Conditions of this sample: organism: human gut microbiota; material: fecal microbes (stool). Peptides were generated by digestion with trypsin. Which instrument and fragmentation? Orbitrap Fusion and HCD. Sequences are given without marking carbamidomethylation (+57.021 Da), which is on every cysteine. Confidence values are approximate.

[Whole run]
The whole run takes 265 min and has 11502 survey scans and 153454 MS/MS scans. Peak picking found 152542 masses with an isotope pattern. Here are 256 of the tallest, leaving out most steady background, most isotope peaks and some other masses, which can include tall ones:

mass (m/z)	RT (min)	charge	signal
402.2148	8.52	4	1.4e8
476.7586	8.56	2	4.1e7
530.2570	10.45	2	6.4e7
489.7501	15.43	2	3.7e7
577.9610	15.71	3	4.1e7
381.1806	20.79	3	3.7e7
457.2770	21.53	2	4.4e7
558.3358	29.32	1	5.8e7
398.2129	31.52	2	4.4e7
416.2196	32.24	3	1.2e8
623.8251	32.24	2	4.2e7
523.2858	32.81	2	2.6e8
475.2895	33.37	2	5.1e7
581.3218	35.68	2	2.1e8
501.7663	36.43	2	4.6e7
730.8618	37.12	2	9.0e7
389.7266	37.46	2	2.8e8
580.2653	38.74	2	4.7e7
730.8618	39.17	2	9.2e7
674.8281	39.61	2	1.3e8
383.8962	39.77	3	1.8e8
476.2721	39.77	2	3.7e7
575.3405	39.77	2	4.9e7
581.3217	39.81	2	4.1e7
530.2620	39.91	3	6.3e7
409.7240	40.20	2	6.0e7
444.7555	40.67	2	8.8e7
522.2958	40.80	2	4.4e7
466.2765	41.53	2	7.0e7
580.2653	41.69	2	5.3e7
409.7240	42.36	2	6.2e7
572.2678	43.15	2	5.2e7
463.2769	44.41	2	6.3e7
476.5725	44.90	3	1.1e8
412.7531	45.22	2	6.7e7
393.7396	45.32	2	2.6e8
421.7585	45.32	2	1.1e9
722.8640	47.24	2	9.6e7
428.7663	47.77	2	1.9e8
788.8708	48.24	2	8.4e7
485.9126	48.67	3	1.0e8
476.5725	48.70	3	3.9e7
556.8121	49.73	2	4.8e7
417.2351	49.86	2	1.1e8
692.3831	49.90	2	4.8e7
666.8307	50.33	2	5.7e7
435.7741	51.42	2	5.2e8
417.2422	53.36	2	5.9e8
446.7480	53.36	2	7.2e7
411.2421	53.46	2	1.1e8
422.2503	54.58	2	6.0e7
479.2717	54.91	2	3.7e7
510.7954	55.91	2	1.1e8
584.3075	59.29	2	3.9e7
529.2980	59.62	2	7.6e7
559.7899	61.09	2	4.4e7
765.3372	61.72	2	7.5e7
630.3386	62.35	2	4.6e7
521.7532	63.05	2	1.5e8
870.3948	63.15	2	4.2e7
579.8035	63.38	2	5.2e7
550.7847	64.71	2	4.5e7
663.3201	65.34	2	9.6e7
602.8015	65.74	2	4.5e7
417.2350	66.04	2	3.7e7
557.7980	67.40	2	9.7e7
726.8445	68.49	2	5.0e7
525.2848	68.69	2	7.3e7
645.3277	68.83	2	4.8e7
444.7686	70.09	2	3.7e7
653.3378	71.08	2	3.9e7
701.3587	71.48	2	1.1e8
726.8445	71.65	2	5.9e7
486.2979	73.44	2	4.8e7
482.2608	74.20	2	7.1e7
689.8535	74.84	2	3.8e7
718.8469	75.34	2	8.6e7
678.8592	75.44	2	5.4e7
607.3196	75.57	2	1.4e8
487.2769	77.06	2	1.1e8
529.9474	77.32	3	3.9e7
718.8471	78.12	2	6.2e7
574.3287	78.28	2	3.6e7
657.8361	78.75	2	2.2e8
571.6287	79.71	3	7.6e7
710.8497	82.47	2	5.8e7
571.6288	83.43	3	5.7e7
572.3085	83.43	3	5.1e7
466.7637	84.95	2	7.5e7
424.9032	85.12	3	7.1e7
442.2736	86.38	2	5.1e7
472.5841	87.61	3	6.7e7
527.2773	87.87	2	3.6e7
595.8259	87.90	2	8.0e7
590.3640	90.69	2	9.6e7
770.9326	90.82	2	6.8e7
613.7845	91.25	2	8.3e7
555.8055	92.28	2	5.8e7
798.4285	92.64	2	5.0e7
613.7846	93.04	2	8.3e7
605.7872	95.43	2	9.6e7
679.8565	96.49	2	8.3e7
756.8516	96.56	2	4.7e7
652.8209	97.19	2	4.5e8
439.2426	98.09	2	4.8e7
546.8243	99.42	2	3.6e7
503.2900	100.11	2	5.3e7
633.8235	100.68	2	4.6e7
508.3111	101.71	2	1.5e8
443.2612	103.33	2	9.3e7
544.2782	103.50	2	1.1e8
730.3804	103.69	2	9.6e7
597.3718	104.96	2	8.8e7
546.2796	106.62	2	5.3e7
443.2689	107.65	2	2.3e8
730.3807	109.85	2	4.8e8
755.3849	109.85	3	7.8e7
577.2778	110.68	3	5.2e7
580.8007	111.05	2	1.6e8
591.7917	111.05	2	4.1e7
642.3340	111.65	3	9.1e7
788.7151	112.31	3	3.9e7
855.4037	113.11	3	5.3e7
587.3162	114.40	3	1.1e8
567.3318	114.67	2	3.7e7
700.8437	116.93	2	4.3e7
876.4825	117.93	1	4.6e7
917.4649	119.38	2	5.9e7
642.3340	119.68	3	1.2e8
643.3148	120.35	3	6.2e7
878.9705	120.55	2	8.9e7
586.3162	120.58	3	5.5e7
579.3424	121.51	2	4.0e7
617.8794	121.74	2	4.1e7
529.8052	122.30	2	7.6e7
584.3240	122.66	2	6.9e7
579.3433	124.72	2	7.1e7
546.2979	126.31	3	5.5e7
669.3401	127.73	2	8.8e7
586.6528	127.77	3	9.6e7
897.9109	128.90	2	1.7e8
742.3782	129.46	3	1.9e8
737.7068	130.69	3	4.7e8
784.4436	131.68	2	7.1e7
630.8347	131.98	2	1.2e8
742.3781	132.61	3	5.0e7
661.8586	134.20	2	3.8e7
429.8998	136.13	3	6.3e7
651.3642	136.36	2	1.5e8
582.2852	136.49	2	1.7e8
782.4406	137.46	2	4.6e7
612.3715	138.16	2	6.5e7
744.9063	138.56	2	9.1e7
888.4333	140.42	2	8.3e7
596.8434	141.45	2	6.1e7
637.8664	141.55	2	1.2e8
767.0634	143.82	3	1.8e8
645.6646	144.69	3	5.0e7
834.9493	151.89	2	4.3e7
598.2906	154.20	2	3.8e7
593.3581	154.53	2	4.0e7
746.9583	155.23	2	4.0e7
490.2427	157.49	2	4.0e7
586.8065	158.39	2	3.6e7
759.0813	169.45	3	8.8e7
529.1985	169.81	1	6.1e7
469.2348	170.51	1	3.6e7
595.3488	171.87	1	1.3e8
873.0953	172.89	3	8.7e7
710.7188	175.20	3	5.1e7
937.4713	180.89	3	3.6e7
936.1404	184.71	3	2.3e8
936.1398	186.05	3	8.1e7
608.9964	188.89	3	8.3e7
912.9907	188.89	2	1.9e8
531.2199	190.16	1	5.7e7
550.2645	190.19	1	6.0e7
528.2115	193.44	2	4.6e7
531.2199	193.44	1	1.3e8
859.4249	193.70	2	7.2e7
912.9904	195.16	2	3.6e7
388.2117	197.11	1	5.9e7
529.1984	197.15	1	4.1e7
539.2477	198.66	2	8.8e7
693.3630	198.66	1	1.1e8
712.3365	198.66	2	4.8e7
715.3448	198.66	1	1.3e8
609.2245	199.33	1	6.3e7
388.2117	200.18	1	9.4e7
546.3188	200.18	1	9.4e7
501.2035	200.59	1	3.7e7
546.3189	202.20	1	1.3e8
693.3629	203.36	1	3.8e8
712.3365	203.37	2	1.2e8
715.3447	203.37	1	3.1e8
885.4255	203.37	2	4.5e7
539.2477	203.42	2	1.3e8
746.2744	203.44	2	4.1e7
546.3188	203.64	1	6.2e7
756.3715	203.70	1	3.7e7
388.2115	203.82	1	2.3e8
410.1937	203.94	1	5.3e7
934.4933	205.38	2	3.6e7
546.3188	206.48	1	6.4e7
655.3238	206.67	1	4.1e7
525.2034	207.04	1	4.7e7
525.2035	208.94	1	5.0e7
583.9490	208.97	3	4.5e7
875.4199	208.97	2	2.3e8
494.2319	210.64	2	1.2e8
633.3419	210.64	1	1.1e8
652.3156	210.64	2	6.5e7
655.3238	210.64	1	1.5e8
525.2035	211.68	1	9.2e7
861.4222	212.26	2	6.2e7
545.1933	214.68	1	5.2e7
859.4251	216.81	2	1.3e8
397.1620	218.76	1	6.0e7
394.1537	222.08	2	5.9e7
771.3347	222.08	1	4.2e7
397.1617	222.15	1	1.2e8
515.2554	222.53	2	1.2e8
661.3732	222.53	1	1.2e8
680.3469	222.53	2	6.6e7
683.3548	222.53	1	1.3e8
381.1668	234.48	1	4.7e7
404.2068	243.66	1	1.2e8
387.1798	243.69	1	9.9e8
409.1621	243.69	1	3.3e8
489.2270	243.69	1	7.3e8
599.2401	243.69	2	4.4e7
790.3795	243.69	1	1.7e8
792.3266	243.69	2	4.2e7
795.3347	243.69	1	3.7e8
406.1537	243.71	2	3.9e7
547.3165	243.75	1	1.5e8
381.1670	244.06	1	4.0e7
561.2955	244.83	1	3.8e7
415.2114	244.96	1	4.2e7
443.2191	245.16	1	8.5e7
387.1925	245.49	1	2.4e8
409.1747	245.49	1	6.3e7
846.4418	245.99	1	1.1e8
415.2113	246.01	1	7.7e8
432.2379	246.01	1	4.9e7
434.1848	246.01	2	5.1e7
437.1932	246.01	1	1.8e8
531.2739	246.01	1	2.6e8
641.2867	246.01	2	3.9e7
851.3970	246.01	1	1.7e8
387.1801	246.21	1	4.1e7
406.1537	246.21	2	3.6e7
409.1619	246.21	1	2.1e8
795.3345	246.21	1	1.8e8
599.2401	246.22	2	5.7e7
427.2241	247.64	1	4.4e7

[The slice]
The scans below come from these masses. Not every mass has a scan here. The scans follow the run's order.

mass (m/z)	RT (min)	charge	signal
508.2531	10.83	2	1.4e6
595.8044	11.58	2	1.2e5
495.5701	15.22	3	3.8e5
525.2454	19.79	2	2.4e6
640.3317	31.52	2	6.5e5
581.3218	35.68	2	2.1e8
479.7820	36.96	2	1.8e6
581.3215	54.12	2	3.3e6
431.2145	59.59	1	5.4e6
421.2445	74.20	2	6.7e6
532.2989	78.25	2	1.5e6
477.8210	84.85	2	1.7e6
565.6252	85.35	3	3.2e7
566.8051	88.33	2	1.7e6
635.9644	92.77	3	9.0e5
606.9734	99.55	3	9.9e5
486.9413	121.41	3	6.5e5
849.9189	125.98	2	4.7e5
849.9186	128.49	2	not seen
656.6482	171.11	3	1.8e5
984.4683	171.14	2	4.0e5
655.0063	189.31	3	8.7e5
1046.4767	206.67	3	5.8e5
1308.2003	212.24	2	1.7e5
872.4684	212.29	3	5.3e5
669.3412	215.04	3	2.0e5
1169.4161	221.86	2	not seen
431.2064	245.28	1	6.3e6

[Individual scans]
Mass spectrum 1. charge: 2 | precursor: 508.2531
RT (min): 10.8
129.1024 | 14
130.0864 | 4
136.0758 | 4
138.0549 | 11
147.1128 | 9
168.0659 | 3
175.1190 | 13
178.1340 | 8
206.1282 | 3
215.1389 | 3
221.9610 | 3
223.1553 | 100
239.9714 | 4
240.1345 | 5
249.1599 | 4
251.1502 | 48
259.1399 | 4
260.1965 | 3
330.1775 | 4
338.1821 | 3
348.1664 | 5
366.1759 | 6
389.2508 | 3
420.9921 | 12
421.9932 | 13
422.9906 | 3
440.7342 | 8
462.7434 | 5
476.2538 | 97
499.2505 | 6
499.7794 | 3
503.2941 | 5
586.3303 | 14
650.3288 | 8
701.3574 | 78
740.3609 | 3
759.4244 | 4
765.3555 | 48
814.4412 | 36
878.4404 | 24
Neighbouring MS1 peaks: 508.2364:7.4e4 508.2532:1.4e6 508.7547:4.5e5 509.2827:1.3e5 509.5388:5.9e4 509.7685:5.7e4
Fragment annotation: y1+ at 175.12, int. LT at 215.14, a2+ at 223.16, b2+ at 251.15, y2-NH3+ at 259.14, a3+ at 338.18, b3-H2O+ at 348.17, b3+ at 366.18, y3+ at 389.25, p-CH4SO++ at 476.25, p-H2O++ at 499.25, y4+ at 503.29, y5-CH4SO+ at 586.33, y5+ at 650.33, y6-CH4SO+ at 701.36, y6+ at 765.36, y7-CH4SO+ at 814.44, y7+ at 878.44
Call: HIDM(ox)NLTR
Estimated confidence: 0.99
Alternative assignments: n/a

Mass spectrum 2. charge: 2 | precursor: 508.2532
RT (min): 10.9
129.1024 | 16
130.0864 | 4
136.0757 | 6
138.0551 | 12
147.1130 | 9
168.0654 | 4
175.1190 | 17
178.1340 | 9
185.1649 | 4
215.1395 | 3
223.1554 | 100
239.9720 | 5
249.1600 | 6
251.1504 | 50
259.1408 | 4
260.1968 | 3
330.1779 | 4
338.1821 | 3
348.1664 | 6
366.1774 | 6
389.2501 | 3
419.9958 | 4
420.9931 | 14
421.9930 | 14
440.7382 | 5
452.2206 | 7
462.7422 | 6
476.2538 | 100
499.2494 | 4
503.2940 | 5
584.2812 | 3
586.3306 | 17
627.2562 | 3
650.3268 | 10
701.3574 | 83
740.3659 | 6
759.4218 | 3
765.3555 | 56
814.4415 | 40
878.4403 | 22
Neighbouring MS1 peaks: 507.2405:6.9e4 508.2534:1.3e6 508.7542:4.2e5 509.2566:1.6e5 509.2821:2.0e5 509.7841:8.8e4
Same precursor as scan 1 and at about the same time. Recurring here: that scan's b2+, b3+, y1+, y3+, y4+, y5+, y6+ and y7+.
Fragment annotation: y1+ at 175.12, int. LT at 215.14, a2+ at 223.16, b2+ at 251.15, y2-NH3+ at 259.14, a3+ at 338.18, b3-H2O+ at 348.17, b3+ at 366.18, y3+ at 389.25, p-CH4SO++ at 476.25, p-H2O++ at 499.25, y4+ at 503.29, y5-CH4SO+ at 586.33, b5+ at 627.26, y5+ at 650.33, y6-CH4SO+ at 701.36, y6+ at 765.36, y7-CH4SO+ at 814.44, y7+ at 878.44
Call: HIDM(ox)NLTR
Estimated confidence: 0.99
Alternative assignments: n/a

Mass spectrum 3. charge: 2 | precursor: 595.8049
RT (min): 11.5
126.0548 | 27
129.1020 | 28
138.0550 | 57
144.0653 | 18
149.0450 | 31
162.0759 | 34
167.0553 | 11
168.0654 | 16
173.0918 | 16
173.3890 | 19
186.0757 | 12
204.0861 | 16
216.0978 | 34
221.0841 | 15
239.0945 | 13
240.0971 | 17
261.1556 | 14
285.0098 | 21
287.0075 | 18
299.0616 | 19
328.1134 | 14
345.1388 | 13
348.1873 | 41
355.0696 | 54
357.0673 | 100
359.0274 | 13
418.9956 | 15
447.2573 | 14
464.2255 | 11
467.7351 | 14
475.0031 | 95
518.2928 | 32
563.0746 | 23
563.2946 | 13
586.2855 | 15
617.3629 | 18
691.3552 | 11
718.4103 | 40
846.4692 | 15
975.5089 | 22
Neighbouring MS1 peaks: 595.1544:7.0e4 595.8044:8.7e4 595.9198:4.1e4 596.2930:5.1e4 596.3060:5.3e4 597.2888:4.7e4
Fragment annotation: y1-H2O+ at 129.10, b2+ at 216.10, y3+ at 261.16, b3-NH3+ at 328.11, b3+ at 345.14, y4+ at 348.19, y5+ at 447.26, y6+ at 518.29, y7+ at 617.36, y8+ at 718.41, y9+ at 846.47, y10+ at 975.51
Call: TNEQTVAVSGGK
Estimated confidence: 0.99
Alternative assignments: n/a

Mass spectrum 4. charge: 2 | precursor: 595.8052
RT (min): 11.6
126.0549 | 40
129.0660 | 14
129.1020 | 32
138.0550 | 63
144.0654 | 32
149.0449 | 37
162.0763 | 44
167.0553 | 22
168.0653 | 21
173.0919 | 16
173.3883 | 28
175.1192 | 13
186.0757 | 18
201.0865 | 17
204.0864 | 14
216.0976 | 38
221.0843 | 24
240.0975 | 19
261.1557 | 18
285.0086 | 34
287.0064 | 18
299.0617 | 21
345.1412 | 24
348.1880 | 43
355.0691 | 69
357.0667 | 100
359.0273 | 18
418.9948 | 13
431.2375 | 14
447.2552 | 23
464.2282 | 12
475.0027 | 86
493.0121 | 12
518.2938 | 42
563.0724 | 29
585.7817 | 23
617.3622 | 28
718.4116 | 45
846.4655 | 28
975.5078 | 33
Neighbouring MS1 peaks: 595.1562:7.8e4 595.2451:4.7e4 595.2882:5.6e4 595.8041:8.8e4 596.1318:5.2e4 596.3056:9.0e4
Same precursor as scan 3 and at about the same time. The peaks in common include scan 3's y3+, y4+, y5+, y6+, y7+, y8+, y9+ and y10+.
Fragment annotation: y1-H2O+ at 129.10, b2+ at 216.10, y3+ at 261.16, b3+ at 345.14, y4+ at 348.19, y5+ at 447.26, y6+ at 518.29, y7+ at 617.36, y8+ at 718.41, y9+ at 846.47, y10+ at 975.51
Call: TNEQTVAVSGGK
Estimated confidence: 0.99
Alternative assignments: n/a

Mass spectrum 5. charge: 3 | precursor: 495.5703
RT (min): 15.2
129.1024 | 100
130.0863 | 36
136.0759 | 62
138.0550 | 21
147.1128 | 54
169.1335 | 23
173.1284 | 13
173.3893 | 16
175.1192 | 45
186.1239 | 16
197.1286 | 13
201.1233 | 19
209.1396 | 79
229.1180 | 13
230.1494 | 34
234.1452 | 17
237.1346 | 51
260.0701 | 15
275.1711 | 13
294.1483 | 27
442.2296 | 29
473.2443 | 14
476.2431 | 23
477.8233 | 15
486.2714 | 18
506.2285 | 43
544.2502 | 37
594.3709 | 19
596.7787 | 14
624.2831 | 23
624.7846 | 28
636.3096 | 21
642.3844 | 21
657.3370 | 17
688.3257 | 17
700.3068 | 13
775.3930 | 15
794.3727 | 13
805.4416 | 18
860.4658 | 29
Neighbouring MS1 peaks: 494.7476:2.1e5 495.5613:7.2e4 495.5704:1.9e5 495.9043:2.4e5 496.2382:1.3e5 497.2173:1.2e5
Fragment annotation: y1-H2O+ at 129.10, y1-NH3+ at 130.09, Imm-Y at 136.08, y1+ at 147.11, a2+ at 209.14, y2-CH4SO+ at 230.15, b2+ at 237.13, y2+ at 294.15, y4-CH4SO+ at 442.23, y4+ at 506.23, b5+ at 544.25, y11++ at 624.78, y6-CH4SO+ at 636.31, b6+ at 657.34, y6+ at 700.31
Call: HVGSYLQGHPDM(ox)K
Estimated confidence: 0.99
Alternative assignments: n/a

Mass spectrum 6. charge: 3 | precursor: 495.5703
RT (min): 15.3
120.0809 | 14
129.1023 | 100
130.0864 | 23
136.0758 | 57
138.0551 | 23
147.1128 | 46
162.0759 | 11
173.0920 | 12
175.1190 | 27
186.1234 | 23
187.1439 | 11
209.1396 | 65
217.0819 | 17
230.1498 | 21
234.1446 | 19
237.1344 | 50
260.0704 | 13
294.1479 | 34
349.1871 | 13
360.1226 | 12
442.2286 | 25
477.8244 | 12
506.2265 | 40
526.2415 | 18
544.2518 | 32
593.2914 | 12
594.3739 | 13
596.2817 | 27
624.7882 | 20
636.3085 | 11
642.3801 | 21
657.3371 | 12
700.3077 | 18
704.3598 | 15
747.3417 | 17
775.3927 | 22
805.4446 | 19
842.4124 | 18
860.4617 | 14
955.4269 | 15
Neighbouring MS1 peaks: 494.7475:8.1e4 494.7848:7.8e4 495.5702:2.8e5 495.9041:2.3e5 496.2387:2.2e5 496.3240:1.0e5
Same precursor as scan 5 and at about the same time. The peaks in common include scan 5's b2+, b5+, b6+, y1+, y2+, y4+, y6+ and y11++.
Fragment annotation: y1-H2O+ at 129.10, y1-NH3+ at 130.09, Imm-Y at 136.08, y1+ at 147.11, a2+ at 209.14, y2-CH4SO+ at 230.15, b2+ at 237.13, y2+ at 294.15, int. PDM(ox) at 360.12, y4-CH4SO+ at 442.23, y4+ at 506.23, b5-H2O+ at 526.24, b5+ at 544.25, b11++ at 596.28, y11++ at 624.79, y6-CH4SO+ at 636.31, b6+ at 657.34, y6+ at 700.31, b8+ at 842.41
Call: HVGSYLQGHPDM(ox)K
Estimated confidence: 0.99
Alternative assignments: n/a

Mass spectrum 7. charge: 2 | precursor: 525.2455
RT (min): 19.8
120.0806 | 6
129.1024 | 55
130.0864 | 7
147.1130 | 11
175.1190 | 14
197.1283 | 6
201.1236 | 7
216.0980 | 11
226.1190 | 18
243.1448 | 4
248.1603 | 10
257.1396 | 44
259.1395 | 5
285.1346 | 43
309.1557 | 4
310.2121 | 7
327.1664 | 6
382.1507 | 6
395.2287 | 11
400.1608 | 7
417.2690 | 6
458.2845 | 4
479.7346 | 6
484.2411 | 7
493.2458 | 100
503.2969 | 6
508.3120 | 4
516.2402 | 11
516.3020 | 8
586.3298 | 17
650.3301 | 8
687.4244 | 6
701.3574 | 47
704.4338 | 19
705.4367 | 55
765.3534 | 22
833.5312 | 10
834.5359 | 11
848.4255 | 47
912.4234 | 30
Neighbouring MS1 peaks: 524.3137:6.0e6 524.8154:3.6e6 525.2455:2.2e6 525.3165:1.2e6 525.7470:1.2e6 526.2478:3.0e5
Fragment annotation: Imm-F at 120.08, y1+ at 175.12, y4-H2O++ at 243.14, a2+ at 257.14, y2-NH3+ at 259.14, b2+ at 285.13, b3-H2O+ at 382.15, b3+ at 400.16, p-CH4SO++ at 493.25, y4+ at 503.30, p-H2O++ at 516.24, y5-CH4SO+ at 586.33, y5+ at 650.33, y6-CH4SO+ at 701.36, y6+ at 765.35, y7-CH4SO+ at 848.43, y7+ at 912.42
Call: HFDM(ox)NLTR
Estimated confidence: 0.99
Alternative assignments: n/a

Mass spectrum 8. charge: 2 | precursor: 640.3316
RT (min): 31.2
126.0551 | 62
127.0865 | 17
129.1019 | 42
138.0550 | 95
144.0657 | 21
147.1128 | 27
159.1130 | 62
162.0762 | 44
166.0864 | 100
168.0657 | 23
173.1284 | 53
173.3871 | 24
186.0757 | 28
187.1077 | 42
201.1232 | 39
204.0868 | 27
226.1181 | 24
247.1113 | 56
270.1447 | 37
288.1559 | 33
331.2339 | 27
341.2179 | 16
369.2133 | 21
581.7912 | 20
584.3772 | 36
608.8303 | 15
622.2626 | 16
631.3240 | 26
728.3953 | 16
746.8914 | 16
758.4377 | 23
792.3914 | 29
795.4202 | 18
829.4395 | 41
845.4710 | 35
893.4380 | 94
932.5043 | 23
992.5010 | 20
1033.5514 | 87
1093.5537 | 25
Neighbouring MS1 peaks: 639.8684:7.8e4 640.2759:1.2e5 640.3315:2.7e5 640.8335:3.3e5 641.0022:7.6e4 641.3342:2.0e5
Fragment annotation: y1-H2O+ at 129.10, y1+ at 147.11, b2+ at 247.11, y3+ at 331.23, int. GVAL at 341.22, y12-H2O++ at 581.79, y6+ at 584.38, p-H2O++ at 631.32, y8+ at 758.44, y9+ at 845.47, y10+ at 932.50, y11+ at 1033.55
Call: VM(ox)TSSSSPGVALK
Estimated confidence: 0.99
Alternative assignments: n/a

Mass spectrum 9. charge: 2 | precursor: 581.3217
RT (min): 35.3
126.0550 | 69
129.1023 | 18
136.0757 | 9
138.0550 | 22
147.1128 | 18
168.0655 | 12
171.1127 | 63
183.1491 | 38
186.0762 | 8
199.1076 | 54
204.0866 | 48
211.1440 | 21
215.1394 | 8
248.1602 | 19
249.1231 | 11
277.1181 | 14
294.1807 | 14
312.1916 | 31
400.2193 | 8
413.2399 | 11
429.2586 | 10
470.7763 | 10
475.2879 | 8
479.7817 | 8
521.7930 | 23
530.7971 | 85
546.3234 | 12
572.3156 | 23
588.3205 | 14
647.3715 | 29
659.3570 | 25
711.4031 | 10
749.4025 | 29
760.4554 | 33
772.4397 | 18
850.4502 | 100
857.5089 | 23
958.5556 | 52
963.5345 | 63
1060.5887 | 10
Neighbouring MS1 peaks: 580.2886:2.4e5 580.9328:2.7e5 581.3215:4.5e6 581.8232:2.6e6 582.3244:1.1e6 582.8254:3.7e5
Fragment annotation: y1-H2O+ at 129.10, y1+ at 147.11, a2+ at 171.11, int. PL-CO at 183.15, b2+ at 199.11, int. PL at 211.14, int. IT at 215.14, y2+ at 248.16, b3-H2O+ at 294.18, b3+ at 312.19, int. ANIT at 400.22, y4+ at 475.29, y8-H2O++ at 521.79, y8++ at 530.80, y5+ at 546.32, p-H2O++ at 572.32, y6+ at 850.45, y7+ at 963.53, y8+ at 1060.59
Call: TPLT(hexnac)ANITK
Estimated confidence: 0.40
Alternative assignments: TPLTAN(hexnac)ITK, probability 0.35
Same sequence; the site is what is uncertain.

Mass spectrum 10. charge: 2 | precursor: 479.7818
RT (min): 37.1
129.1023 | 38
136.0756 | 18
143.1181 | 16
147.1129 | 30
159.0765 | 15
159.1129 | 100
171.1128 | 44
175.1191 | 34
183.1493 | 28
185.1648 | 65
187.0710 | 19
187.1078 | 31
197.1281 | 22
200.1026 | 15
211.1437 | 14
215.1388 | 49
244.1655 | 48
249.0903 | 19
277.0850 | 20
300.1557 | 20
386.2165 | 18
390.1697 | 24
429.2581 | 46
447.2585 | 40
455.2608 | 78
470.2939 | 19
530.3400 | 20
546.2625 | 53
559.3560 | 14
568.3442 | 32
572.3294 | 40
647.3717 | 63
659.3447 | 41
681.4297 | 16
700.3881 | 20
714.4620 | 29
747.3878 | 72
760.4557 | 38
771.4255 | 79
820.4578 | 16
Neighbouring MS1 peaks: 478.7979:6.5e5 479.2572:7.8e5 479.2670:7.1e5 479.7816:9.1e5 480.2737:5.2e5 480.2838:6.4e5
Fragment annotation: y1-H2O+ at 129.10, y1+ at 147.11, a2+ at 171.11, y8++ at 429.26, y6+ at 647.37, y7+ at 760.46
Call: TPLTANITK
Estimated confidence: 0.99
Alternative assignments: n/a

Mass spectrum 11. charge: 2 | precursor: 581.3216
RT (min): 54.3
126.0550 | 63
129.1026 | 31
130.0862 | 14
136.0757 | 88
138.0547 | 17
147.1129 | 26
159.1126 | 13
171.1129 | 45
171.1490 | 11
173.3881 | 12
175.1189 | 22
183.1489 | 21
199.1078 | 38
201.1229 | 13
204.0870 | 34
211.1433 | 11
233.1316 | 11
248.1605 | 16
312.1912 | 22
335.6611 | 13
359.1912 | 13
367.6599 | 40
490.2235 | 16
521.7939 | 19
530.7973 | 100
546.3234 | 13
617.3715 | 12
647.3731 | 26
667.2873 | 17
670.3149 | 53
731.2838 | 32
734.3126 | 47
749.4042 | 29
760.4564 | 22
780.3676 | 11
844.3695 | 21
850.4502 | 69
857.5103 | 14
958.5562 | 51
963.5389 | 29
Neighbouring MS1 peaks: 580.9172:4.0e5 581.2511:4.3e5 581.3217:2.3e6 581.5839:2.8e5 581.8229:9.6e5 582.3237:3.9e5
Relative to scan 10, this peptide measures about 203.08 Da heavier. The peaks in common include that scan's y1+. Moved by the same mass, divided by the ion's charge: scan 10's y6+ to 850.45, y7+ to 963.54, y8++ to 530.80.
Fragment annotation: y1-H2O+ at 129.10, y1-NH3+ at 130.09, y1+ at 147.11, a2+ at 171.11, b2+ at 199.11, y2+ at 248.16, b3+ at 312.19, y8-H2O++ at 521.79, y8++ at 530.80, y5+ at 749.40, y6+ at 850.45, y7+ at 963.54
Call: TPLTAN(hexnac)ITK
Estimated confidence: 0.70
Alternative assignments: TPLT(hexnac)ANITK, probability 0.15
Same sequence; the site is what is uncertain.

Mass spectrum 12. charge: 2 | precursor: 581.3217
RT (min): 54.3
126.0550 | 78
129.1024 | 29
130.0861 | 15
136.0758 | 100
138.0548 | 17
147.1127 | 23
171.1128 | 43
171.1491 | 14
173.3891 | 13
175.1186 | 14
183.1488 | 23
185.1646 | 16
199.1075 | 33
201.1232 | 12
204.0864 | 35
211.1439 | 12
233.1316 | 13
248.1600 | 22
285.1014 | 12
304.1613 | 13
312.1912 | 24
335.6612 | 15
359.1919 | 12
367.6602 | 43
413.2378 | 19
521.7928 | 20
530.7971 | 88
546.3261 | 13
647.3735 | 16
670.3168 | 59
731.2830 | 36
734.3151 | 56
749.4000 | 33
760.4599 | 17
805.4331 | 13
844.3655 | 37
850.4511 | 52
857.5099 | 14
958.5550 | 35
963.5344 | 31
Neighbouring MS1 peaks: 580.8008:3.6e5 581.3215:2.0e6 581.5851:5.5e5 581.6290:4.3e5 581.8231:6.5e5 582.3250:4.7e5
Relative to scan 10, this peptide measures about 203.08 Da heavier. The peaks in common include that scan's y1+. Shifted by that mass, divided by the ion's charge: that scan's y6+ to 850.45, y7+ to 963.53, y8++ to 530.80.
Fragment annotation: y1-H2O+ at 129.10, y1-NH3+ at 130.09, y1+ at 147.11, a2+ at 171.11, b2+ at 199.11, y2+ at 248.16, b3+ at 312.19, b4+ at 413.24, y8-H2O++ at 521.79, y8++ at 530.80, y5+ at 749.40, y6+ at 850.45, y7+ at 963.53
Call: TPLTAN(hexnac)ITK
Estimated confidence: 0.75
Alternative assignments: TPLT(hexnac)ANITK, probability 0.10
Same sequence; the site is what is uncertain.

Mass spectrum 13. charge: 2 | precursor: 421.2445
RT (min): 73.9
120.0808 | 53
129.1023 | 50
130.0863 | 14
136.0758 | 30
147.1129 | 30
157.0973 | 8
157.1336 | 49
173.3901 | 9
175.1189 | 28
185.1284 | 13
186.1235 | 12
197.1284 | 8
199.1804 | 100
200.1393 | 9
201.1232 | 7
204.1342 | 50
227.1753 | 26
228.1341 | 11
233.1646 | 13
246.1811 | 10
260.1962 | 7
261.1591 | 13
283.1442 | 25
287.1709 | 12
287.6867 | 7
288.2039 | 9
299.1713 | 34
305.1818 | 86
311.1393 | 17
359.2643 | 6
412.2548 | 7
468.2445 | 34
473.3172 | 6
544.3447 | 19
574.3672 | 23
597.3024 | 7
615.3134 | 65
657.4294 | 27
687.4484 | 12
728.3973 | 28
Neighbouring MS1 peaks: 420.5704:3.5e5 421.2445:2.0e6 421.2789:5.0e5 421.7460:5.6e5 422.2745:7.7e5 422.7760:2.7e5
Fragment annotation: Imm-F at 120.08, y1-H2O+ at 129.10, y1-NH3+ at 130.09, Imm-Y at 136.08, y1+ at 147.11, y2-H2O+ at 186.12, a2+ at 199.18, y2+ at 204.13, b2+ at 227.18, int. LF-CO at 233.16, int. LF at 261.16, int. FY-CO at 283.14, y3-H2O+ at 287.17, y3+ at 305.18, int. FY at 311.14, y4+ at 468.24, y5-H2O+ at 597.30, y5+ at 615.31, y6+ at 728.40
Call: ILFYTGK
Estimated confidence: 0.95
Alternative assignments: n/a

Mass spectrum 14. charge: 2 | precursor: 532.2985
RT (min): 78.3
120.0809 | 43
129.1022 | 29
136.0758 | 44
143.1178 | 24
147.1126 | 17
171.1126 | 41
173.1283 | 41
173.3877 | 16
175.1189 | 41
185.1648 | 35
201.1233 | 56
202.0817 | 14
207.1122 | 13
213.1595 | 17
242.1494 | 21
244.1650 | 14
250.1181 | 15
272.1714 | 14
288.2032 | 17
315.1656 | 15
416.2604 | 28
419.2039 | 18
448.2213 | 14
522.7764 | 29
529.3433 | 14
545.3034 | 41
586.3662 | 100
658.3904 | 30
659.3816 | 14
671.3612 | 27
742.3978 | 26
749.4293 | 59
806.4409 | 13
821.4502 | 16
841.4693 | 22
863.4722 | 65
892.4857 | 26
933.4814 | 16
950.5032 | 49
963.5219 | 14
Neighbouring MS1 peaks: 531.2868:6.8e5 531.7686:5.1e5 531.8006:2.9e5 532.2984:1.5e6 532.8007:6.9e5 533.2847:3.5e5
Fragment annotation: Imm-Y at 136.08, int. GL-CO at 143.12, int. GL at 171.11, a2+ at 173.13, y1+ at 175.12, b2+ at 201.12, int. SN at 202.08, int. LQ at 242.15, y2+ at 288.20, b3+ at 315.17, y3+ at 416.26, int. NYGL at 448.22, y4+ at 529.34, y5+ at 586.37, y6+ at 749.43, y7+ at 863.47, y8-NH3+ at 933.48, y8+ at 950.50
Call: ISNYGLQLR
Estimated confidence: 0.99
Alternative assignments: n/a

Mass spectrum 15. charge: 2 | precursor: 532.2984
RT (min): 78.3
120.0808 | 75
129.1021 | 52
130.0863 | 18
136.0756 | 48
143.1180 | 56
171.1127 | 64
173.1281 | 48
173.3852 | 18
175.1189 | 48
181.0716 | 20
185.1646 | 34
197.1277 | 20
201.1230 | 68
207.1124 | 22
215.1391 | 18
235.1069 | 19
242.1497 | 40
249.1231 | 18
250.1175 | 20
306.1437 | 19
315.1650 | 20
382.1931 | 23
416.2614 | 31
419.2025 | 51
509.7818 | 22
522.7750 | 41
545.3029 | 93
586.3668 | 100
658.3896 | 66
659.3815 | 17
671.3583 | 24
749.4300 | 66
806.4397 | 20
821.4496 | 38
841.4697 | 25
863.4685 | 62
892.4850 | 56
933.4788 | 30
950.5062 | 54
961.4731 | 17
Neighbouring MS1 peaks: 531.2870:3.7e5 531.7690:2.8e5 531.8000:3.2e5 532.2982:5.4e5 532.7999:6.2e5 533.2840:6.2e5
The same precursor as scan 14 and at about the same time. The peaks in common include scan 14's b2+, b3+, y1+, y3+, y5+, y6+, y7+ and y8+.
Fragment annotation: Imm-Y at 136.08, a2+ at 173.13, y1+ at 175.12, b2+ at 201.12, b3+ at 315.17, y3+ at 416.26, y5+ at 586.37, y6+ at 749.43, y7+ at 863.47, y8-NH3+ at 933.48, y8+ at 950.51
Call: ISNYGLQLR
Estimated confidence: 0.99
Alternative assignments: n/a

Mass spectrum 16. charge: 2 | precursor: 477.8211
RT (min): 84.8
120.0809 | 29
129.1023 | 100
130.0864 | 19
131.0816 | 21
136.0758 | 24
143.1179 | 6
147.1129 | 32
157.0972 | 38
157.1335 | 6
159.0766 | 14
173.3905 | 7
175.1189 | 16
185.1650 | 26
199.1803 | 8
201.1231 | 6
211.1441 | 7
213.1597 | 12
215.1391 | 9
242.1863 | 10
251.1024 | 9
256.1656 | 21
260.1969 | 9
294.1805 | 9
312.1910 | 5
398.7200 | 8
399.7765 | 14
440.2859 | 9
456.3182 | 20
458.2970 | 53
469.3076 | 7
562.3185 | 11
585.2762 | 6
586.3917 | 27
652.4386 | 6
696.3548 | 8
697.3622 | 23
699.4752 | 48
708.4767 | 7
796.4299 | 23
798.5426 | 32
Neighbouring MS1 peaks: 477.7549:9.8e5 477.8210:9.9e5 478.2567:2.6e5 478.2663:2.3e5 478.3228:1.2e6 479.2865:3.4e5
Fragment annotation: a1+ at 129.10, y1-NH3+ at 130.09, y1+ at 147.11, b1+ at 157.10, int. VL-CO at 185.17, int. VL at 213.16, int. TL at 215.14, y2-H2O+ at 242.19, b2+ at 256.17, y2+ at 260.20, int. PTL-H2O at 294.18, int. PTL at 312.19, y7++ at 399.78, y4-H2O+ at 440.29, y4+ at 458.30, p-NH3++ at 469.31, y5+ at 586.39, y6+ at 699.48, y7+ at 798.54
Call: (carb)-IVLKPTLK
Estimated confidence: 0.90
Alternative assignments: n/a

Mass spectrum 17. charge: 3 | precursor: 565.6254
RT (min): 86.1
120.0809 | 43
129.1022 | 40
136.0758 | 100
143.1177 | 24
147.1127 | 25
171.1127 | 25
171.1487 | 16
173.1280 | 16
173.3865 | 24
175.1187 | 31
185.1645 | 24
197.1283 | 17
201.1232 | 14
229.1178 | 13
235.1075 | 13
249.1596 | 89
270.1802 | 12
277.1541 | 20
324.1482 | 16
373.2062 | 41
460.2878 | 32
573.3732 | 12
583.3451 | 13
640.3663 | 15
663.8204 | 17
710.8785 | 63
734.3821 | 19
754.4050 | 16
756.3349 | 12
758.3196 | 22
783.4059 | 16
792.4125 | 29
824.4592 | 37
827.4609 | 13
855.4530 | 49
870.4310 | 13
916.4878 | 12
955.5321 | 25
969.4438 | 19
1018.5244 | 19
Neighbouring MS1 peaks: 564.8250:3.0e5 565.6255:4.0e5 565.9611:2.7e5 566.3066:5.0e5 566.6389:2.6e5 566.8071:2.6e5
Fragment annotation: nothing assigned
Call: unidentified

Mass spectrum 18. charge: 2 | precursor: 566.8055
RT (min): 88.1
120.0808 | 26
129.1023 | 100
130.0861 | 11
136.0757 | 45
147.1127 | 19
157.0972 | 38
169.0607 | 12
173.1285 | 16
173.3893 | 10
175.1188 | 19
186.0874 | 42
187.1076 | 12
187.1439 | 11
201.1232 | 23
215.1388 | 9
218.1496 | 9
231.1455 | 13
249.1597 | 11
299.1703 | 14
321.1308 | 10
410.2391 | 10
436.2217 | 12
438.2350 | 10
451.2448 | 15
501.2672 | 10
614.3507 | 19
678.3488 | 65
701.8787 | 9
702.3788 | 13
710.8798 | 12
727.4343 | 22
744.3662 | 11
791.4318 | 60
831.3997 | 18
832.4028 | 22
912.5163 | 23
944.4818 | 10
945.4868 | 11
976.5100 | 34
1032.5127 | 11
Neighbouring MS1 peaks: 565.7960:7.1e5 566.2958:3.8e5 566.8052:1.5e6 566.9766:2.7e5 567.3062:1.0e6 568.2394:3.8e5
Fragment annotation: a2+ at 129.10, y1-NH3+ at 130.09, y1+ at 147.11, b2+ at 157.10, int. GQ at 186.09, y2-NH3+ at 201.12, y2+ at 218.15, int. GQL at 299.17, y4+ at 436.22, b5-NH3+ at 438.24, y8-H2O++ at 451.24, y5-CH4SO+ at 501.27, y6-CH4SO+ at 614.35, y6+ at 678.35, y7-CH4SO+ at 727.43, y7+ at 791.43, y9-CH4SO+ at 912.52, y9+ at 976.51
Call: GVGQLIEM(ox)AAK
Estimated confidence: 0.99
Alternative assignments: n/a

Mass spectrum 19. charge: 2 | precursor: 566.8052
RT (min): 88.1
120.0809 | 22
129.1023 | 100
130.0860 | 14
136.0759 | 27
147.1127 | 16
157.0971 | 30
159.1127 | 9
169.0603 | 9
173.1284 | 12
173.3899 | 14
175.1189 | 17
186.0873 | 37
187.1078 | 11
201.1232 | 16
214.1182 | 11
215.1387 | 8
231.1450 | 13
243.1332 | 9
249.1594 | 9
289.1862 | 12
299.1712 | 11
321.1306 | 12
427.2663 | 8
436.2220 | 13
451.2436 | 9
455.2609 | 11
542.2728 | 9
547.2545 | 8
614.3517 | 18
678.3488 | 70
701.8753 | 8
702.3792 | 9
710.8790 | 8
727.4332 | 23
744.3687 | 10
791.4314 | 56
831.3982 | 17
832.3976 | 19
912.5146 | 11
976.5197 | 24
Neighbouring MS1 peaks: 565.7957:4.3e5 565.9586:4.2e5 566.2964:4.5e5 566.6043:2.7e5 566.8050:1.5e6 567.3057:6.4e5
The same precursor as scan 18 and at about the same time. The peaks in common include scan 18's b2+, y1+, y4+, y6+, y7+ and y9+.
Fragment annotation: a2+ at 129.10, y1-NH3+ at 130.09, y1+ at 147.11, b2+ at 157.10, int. GQ at 186.09, y2-NH3+ at 201.12, b3+ at 214.12, int. IE-CO at 215.14, int. IE at 243.13, y3+ at 289.19, int. GQL at 299.17, a5+ at 427.27, y4+ at 436.22, y8-H2O++ at 451.24, b5+ at 455.26, y5-H2O+ at 547.25, y6-CH4SO+ at 614.35, y6+ at 678.35, y7-CH4SO+ at 727.43, y7+ at 791.43, y9-CH4SO+ at 912.51, y9+ at 976.52
Call: GVGQLIEM(ox)AAK
Estimated confidence: 0.99
Alternative assignments: n/a

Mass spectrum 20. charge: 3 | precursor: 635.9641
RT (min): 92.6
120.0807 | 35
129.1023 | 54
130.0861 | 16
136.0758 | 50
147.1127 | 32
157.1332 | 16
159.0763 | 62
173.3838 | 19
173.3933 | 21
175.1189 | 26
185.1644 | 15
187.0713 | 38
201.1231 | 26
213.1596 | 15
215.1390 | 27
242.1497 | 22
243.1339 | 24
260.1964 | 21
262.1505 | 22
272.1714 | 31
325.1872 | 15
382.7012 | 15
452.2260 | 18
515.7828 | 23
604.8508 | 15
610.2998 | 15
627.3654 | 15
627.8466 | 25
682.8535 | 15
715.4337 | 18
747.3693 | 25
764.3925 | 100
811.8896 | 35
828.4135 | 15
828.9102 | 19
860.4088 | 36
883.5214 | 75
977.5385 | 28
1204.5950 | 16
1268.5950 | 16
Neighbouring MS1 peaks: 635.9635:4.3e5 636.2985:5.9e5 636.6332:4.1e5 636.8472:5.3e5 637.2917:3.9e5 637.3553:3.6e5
Fragment annotation: Imm-Y at 136.08, a2+ at 159.08, y1+ at 175.12, b2+ at 187.07, y2+ at 262.15, y6++ at 382.70, int. SLNH at 452.23, y6-NH3+ at 747.37, y6+ at 764.39, y14-CH4SO++ at 828.41, y14-CH4SO++ 13C at 828.91, y14++ at 860.41, y10-CH4SO+ at 1204.60, y10+ at 1268.60
Call: DASLNHPPYM(ox)PYLESR
Estimated confidence: 0.90
Alternative assignments: n/a

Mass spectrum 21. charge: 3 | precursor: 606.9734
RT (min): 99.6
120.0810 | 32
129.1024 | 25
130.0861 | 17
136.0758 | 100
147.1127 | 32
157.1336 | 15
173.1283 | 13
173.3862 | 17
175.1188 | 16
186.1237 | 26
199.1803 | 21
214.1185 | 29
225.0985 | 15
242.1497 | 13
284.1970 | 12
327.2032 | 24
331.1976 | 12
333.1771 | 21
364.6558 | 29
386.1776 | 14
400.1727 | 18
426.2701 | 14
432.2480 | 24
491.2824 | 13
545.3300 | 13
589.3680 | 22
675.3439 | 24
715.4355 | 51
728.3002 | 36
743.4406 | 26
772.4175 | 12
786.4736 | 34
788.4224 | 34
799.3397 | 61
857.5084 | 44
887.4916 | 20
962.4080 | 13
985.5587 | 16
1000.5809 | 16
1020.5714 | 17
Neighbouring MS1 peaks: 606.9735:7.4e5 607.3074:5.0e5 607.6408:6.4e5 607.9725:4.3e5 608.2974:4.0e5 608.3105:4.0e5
Fragment annotation: y1-H2O+ at 129.10, y1-NH3+ at 130.09, Imm-Y at 136.08, y1+ at 147.11, b2+ at 225.10, int. IAG at 242.15, int. GLL at 284.20, y3+ at 333.18, b7++ at 364.66, b8++ at 400.17, y4+ at 432.25, y5+ at 545.33, y7+ at 715.44, b7+ at 728.30, y8+ at 786.47, b8+ at 799.34, y9+ at 857.51, b9+ at 962.41, y10+ at 1020.57
Call: SHIAGM(ox)DAYAAGLLVADK
Estimated confidence: 0.99
Alternative assignments: n/a

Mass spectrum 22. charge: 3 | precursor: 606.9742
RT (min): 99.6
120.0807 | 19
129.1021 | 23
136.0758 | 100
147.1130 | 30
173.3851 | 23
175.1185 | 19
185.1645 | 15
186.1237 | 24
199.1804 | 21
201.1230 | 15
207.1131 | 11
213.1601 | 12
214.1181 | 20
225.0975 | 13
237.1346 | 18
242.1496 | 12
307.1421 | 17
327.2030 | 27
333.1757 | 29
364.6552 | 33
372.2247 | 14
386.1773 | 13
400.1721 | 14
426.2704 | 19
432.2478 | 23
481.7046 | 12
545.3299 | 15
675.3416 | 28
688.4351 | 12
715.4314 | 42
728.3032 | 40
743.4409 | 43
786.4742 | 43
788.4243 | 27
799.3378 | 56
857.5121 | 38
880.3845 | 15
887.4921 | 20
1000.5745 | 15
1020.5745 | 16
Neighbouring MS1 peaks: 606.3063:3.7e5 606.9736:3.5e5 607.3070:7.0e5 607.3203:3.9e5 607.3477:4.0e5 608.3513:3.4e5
Same precursor as scan 21 and at about the same time. Shared peaks include that scan's y1+, y3+, y4+, y5+, y7+, y8+, y9+ and y10+.
Fragment annotation: y1-H2O+ at 129.10, Imm-Y at 136.08, y1+ at 147.11, int. LV-CO at 185.16, int. LV at 213.16, b2+ at 225.10, int. IAG at 242.15, b6++ at 307.14, y3+ at 333.18, b7++ at 364.66, b8++ at 400.17, y4+ at 432.25, b9++ at 481.70, y5+ at 545.33, y7+ at 715.43, b7+ at 728.30, y8+ at 786.47, b8+ at 799.34, y9+ at 857.51, y10+ at 1020.57
Call: SHIAGM(ox)DAYAAGLLVADK
Estimated confidence: 0.99
Alternative assignments: n/a

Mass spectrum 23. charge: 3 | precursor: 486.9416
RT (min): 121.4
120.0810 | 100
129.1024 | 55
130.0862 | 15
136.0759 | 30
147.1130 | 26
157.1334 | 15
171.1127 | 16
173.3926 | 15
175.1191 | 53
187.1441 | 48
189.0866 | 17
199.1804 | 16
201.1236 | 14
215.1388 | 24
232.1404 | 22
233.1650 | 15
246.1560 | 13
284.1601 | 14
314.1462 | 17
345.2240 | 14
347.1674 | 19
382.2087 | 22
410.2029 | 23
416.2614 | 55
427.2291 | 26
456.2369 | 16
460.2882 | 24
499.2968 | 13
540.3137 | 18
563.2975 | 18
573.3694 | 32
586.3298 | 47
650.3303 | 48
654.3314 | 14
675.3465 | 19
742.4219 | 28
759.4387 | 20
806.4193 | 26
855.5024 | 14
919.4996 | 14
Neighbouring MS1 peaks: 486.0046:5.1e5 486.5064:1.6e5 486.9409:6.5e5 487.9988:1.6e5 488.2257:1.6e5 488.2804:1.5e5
Fragment annotation: b2+ at 171.11, y1+ at 175.12, y2+ at 246.16, int. GANA at 314.15, y3+ at 345.22, b5-NH3+ at 410.20, y4+ at 416.26, b5+ at 427.23, y5-CH4SO+ at 499.30, b6+ at 540.31, y5+ at 563.30, y6-CH4SO+ at 586.33, y6+ at 650.33, y8-CH4SO+ at 742.42, y8+ at 806.42, y9-CH4SO+ at 855.50, y9+ at 919.50
Call: LGANAILGVSM(ox)AVAR
Estimated confidence: 0.99
Alternative assignments: n/a

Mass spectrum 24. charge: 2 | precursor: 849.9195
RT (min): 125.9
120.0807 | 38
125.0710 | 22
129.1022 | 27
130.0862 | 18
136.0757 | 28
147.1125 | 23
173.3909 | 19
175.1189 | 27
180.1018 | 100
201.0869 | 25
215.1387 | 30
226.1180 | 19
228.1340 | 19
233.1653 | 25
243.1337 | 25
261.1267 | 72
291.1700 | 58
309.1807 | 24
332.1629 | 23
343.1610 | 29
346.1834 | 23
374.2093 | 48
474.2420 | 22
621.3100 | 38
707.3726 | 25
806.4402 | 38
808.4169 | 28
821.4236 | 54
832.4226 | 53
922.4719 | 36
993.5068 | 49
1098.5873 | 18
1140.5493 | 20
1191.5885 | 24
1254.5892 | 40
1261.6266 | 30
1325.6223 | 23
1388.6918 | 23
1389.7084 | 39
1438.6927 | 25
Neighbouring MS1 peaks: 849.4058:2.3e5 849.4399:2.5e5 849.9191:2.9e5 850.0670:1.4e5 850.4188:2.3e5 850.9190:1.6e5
Fragment annotation: Imm-F at 120.08, y1+ at 175.12, b2+ at 261.13, int. M(ox)LA at 332.16, y3+ at 346.18, b3+ at 374.21, y4+ at 474.24, y5+ at 621.31, y7+ at 821.42, y8+ at 922.47, y9+ at 993.51, y10+ at 1140.55, y11+ at 1254.59, y12-CH4SO+ at 1261.63, y12+ at 1325.62, y13+ at 1438.69
Call: LM(ox)LANM(ox)ATSLFQNGR
Estimated confidence: 0.99
Alternative assignments: n/a

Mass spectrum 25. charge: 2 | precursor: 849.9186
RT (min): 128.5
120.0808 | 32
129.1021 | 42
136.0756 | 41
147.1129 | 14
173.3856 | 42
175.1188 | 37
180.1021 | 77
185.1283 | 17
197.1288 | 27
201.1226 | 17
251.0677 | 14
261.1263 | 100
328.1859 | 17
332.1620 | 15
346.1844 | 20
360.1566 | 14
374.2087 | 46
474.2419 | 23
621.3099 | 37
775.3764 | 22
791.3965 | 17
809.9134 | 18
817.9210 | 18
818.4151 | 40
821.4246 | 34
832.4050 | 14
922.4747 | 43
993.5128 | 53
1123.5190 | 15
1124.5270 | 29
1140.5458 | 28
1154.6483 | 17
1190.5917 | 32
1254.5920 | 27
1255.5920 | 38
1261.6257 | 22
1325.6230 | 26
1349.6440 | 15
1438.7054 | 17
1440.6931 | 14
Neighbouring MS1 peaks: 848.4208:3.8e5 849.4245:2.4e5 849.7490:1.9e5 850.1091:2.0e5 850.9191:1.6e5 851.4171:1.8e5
The same precursor as scan 24, but 3 min later. Recurring here: that scan's y5+, y7+, y8+, y9+, y10+, y11+, y12+ and y13+.
Fragment annotation: Imm-F at 120.08, y1+ at 175.12, int. LA at 185.13, b2-CH4SO+ at 197.13, int. SL at 201.12, b2+ at 261.13, int. M(ox)LA at 332.16, y3+ at 346.18, b3+ at 374.21, y4+ at 474.24, y5+ at 621.31, p-CH4SO++ at 817.92, y7+ at 821.42, y8+ at 922.47, y9+ at 993.51, y10-NH3+ at 1123.52, y10+ at 1140.55, y11-CH4SO+ at 1190.59, y11+ at 1254.59, y11+ 13C at 1255.59, y12-CH4SO+ at 1261.63, y12+ at 1325.62, y13+ at 1438.71
Call: LM(ox)LANM(ox)ATSLFQNGR
Estimated confidence: 0.99
Alternative assignments: n/a

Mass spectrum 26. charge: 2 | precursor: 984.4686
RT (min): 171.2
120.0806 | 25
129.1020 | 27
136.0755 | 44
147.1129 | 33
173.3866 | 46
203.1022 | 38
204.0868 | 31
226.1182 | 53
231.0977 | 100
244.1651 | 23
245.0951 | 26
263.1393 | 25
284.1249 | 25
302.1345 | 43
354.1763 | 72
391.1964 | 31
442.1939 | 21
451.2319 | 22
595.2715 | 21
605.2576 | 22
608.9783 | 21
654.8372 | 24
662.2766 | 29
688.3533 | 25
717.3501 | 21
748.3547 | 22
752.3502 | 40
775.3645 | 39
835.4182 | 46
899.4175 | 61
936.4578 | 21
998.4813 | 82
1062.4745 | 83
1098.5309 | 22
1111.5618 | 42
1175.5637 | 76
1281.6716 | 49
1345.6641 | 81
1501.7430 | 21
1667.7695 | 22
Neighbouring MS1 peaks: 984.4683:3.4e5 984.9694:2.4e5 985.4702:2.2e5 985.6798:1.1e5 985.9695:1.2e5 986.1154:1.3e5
Fragment annotation: Imm-F at 120.08, y1-H2O+ at 129.10, Imm-Y at 136.08, y1+ at 147.11, a2+ at 203.10, b2+ at 231.10, b3-H2O+ at 284.12, b3+ at 302.13, int. GYGL at 391.20, b5-H2O+ at 442.19, b6-H2O+ at 605.26, b7-H2O+ at 662.28, y6-CH4SO+ at 688.35, y6+ at 752.35, b8-H2O+ at 775.36, y7-CH4SO+ at 835.42, y7+ at 899.42, y8-CH4SO+ at 998.48, y8+ at 1062.47, y9-CH4SO+ at 1111.56, y9+ at 1175.56, y11-CH4SO+ at 1281.67, y11+ at 1345.66
Call: TEATGYGLLYFTDEM(ox)LK
Estimated confidence: 0.99
Alternative assignments: n/a

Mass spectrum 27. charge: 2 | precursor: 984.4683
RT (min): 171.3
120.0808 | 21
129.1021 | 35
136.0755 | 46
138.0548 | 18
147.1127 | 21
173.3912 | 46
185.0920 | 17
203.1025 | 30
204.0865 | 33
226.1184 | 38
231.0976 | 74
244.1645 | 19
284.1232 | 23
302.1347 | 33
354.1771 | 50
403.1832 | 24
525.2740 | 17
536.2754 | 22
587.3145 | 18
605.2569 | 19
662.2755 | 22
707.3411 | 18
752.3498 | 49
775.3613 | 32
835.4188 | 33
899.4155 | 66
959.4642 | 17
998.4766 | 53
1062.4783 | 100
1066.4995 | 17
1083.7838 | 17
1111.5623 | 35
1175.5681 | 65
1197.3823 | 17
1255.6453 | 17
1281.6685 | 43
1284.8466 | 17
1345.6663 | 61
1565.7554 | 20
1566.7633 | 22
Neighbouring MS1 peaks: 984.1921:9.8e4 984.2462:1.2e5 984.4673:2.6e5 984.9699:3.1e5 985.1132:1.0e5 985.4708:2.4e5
Same precursor as scan 26 and at about the same time. The peaks in common include that scan's b2+, b3+, y1+, y6+, y7+, y8+, y9+ and y11+.
Fragment annotation: Imm-F at 120.08, y1-H2O+ at 129.10, Imm-Y at 136.08, y1+ at 147.11, a2+ at 203.10, b2+ at 231.10, b3-H2O+ at 284.12, b3+ at 302.13, b4+ at 403.18, int. LYFT at 525.27, y4+ at 536.28, b6-H2O+ at 605.26, b7-H2O+ at 662.28, y6+ at 752.35, b8-H2O+ at 775.36, y7-CH4SO+ at 835.42, y7+ at 899.42, y8-CH4SO+ at 998.48, y8+ at 1062.48, y9-CH4SO+ at 1111.56, y9+ at 1175.57, y11-CH4SO+ at 1281.67, y11+ at 1345.67, y13+ at 1565.76, y13+ 13C at 1566.76
Call: TEATGYGLLYFTDEM(ox)LK
Estimated confidence: 0.99
Alternative assignments: n/a

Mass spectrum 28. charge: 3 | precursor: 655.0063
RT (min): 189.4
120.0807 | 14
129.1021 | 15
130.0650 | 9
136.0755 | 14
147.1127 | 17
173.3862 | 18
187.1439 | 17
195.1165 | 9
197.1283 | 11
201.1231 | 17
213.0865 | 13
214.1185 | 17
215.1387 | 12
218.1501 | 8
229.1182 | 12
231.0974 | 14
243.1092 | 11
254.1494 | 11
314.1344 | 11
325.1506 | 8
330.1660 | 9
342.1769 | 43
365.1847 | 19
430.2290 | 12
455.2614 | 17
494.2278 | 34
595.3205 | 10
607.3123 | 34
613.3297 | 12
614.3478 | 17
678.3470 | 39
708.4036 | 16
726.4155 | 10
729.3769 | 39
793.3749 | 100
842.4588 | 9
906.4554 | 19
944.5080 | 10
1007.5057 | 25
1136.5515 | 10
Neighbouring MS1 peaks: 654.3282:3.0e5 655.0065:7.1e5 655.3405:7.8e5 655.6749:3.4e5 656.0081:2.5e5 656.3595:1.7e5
Fragment annotation: y1-H2O+ at 129.10, y1+ at 147.11, int. TI-CO at 187.14, int. TI-H2O at 197.13, y2-NH3+ at 201.12, int. TE-H2O at 213.09, b2+ at 214.12, int. TI at 215.14, y2+ at 218.15, int. LD at 229.12, int. TE at 231.10, int. NQ at 243.11, b3-NH3+ at 325.15, int. TLD at 330.17, b3+ at 342.18, y3+ at 365.18, y4-CH4SO+ at 430.23, b4+ at 455.26, y4+ at 494.23, b6-H2O+ at 595.32, y5+ at 607.31, b6+ at 613.33, y6-CH4SO+ at 614.35, y6+ at 678.35, b7-H2O+ at 708.40, b7+ at 726.42, y7-CH4SO+ at 729.38, y7+ at 793.37, y8-CH4SO+ at 842.46, y8+ at 906.46, y9+ at 1007.51, y10+ at 1136.55
Call: VNQIGTITETLDAIEM(ox)AK
Estimated confidence: 0.99
Alternative assignments: n/a

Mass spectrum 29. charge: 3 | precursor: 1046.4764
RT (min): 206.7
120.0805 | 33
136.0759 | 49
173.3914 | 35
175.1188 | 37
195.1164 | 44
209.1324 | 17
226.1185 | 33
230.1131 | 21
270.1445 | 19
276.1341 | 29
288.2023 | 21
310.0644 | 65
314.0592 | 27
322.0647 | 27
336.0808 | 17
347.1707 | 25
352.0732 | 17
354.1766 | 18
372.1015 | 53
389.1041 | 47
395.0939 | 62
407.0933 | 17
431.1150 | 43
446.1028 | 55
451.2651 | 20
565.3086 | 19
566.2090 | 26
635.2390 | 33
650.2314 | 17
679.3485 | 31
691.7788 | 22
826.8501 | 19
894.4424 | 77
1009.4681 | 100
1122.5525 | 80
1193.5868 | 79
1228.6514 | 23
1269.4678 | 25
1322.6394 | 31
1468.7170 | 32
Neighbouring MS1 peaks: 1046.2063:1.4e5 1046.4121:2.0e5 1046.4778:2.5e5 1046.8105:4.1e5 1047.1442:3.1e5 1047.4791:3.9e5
Fragment annotation: Imm-F at 120.08, Imm-Y at 136.08, y1+ at 175.12, b3+ at 230.11, int. FQ at 276.13, y2+ at 288.20, int. FQA at 347.17, y3+ at 451.27, y4+ at 565.31, y5+ at 679.35, y7+ at 894.44, y8+ at 1009.47, y9+ at 1122.55, y10+ at 1193.59, b11+ at 1269.47, y12+ at 1468.72
Call: SAASSYM(ox)NDYYLSTVFQALDSQNNYLR
Estimated confidence: 0.90
Alternative assignments: n/a

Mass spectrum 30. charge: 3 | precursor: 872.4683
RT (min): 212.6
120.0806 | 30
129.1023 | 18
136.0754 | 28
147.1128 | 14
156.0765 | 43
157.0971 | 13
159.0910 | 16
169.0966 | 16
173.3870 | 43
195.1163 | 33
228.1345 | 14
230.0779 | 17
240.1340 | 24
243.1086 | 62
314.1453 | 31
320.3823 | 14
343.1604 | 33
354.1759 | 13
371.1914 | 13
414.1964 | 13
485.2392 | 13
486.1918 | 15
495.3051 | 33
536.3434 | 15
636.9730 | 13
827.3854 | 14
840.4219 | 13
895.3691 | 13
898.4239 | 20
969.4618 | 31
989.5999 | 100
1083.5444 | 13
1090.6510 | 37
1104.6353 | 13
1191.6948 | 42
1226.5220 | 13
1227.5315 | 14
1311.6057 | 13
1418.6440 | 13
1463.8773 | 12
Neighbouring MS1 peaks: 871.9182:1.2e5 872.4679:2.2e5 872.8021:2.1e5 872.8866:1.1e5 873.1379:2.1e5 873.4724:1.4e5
Fragment annotation: y1-H2O+ at 129.10, Imm-Y at 136.08, y1+ at 147.11, int. PA at 169.10, int. IN at 228.13, int. ND at 230.08, b3+ at 243.11, b4+ at 314.15, int. IND at 343.16, int. EVAA at 371.19, int. AIND at 414.20, b6+ at 486.19, y9++ at 495.31, y4+ at 536.34, b9+ at 827.39, b10+ at 898.42, b11+ at 969.46, y9+ at 989.60, y10+ at 1090.65, y11+ at 1191.69, b14+ at 1311.61
Call: GGQAGDIEVAAINDLTTPATLAYLLK
Estimated confidence: 0.90
Alternative assignments: n/a

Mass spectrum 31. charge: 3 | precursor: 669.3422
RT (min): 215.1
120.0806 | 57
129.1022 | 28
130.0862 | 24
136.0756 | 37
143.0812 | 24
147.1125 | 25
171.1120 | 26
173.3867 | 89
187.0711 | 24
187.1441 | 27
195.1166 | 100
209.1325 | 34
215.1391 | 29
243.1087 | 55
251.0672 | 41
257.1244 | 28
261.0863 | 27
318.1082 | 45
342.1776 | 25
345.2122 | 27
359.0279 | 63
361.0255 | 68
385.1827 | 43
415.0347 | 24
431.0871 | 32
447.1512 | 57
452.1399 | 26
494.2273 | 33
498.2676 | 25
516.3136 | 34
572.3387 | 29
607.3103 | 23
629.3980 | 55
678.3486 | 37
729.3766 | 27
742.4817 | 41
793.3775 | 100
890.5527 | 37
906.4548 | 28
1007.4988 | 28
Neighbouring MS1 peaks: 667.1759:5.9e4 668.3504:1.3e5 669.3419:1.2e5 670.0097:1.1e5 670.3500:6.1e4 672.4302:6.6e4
Relative to scan 28, this peptide measures about 43.01 Da heavier. Recurring here: scan 28's y1+, y4+, y5+, y6+, y7+, y8+ and y9+. Shifted by that mass: that scan's b2+ to 257.12, b3+ to 385.18, b4+ to 498.27.
Fragment annotation: y1-H2O+ at 129.10, y1-NH3+ at 130.09, b1+ at 143.08, y1+ at 147.11, b2+ at 257.12, b3+ at 385.18, y4+ at 494.23, b4+ at 498.27, y5+ at 607.31, y6+ at 678.35, y7-CH4SO+ at 729.38, y7+ at 793.38, y8+ at 906.45, y9+ at 1007.50
Call: (carb)-VNQIGTITETLDAIEM(ox)AK
Estimated confidence: 0.90
Alternative assignments: n/a

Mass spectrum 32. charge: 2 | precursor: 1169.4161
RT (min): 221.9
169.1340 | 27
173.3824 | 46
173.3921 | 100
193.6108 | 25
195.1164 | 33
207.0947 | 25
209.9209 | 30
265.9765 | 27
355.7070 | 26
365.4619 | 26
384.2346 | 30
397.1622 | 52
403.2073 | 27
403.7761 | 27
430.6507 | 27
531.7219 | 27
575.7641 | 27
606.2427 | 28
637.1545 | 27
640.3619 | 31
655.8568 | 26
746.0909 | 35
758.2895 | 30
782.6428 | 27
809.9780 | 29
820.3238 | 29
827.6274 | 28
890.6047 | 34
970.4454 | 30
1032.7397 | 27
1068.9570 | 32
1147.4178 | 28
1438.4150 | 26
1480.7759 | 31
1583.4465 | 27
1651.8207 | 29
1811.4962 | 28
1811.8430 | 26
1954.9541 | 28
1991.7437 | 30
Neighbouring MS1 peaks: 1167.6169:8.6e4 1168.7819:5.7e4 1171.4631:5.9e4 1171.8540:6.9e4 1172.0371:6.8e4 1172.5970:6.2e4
Fragment annotation: nothing assigned
Call: unassigned

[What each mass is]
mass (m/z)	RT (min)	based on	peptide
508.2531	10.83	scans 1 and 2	HIDM(ox)NLTR
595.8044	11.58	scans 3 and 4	TNEQTVAVSGGK
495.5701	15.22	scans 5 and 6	HVGSYLQGHPDM(ox)K
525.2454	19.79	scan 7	HFDM(ox)NLTR
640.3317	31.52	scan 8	VM(ox)TSSSSPGVALK
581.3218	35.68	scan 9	TPLT(hexnac)ANITK (only a guess)
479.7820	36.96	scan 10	TPLTANITK
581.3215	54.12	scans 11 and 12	TPLTAN(hexnac)ITK (site uncertain)
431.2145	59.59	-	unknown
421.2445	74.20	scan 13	ILFYTGK
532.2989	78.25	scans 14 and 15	ISNYGLQLR
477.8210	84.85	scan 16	(carb)-IVLKPTLK
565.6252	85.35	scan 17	unknown
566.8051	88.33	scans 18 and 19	GVGQLIEM(ox)AAK
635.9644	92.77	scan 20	DASLNHPPYM(ox)PYLESR
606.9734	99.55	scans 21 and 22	SHIAGM(ox)DAYAAGLLVADK
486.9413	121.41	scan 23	LGANAILGVSM(ox)AVAR
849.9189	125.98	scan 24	LM(ox)LANM(ox)ATSLFQNGR
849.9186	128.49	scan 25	LM(ox)LANM(ox)ATSLFQNGR
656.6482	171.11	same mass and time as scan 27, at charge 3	TEATGYGLLYFTDEM(ox)LK
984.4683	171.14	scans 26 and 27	TEATGYGLLYFTDEM(ox)LK
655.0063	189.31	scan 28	VNQIGTITETLDAIEM(ox)AK
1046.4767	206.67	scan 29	SAASSYM(ox)NDYYLSTVFQALDSQNNYLR
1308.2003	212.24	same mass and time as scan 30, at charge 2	GGQAGDIEVAAINDLTTPATLAYLLK
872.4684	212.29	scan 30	GGQAGDIEVAAINDLTTPATLAYLLK
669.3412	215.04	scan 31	(carb)-VNQIGTITETLDAIEM(ox)AK
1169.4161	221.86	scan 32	unknown
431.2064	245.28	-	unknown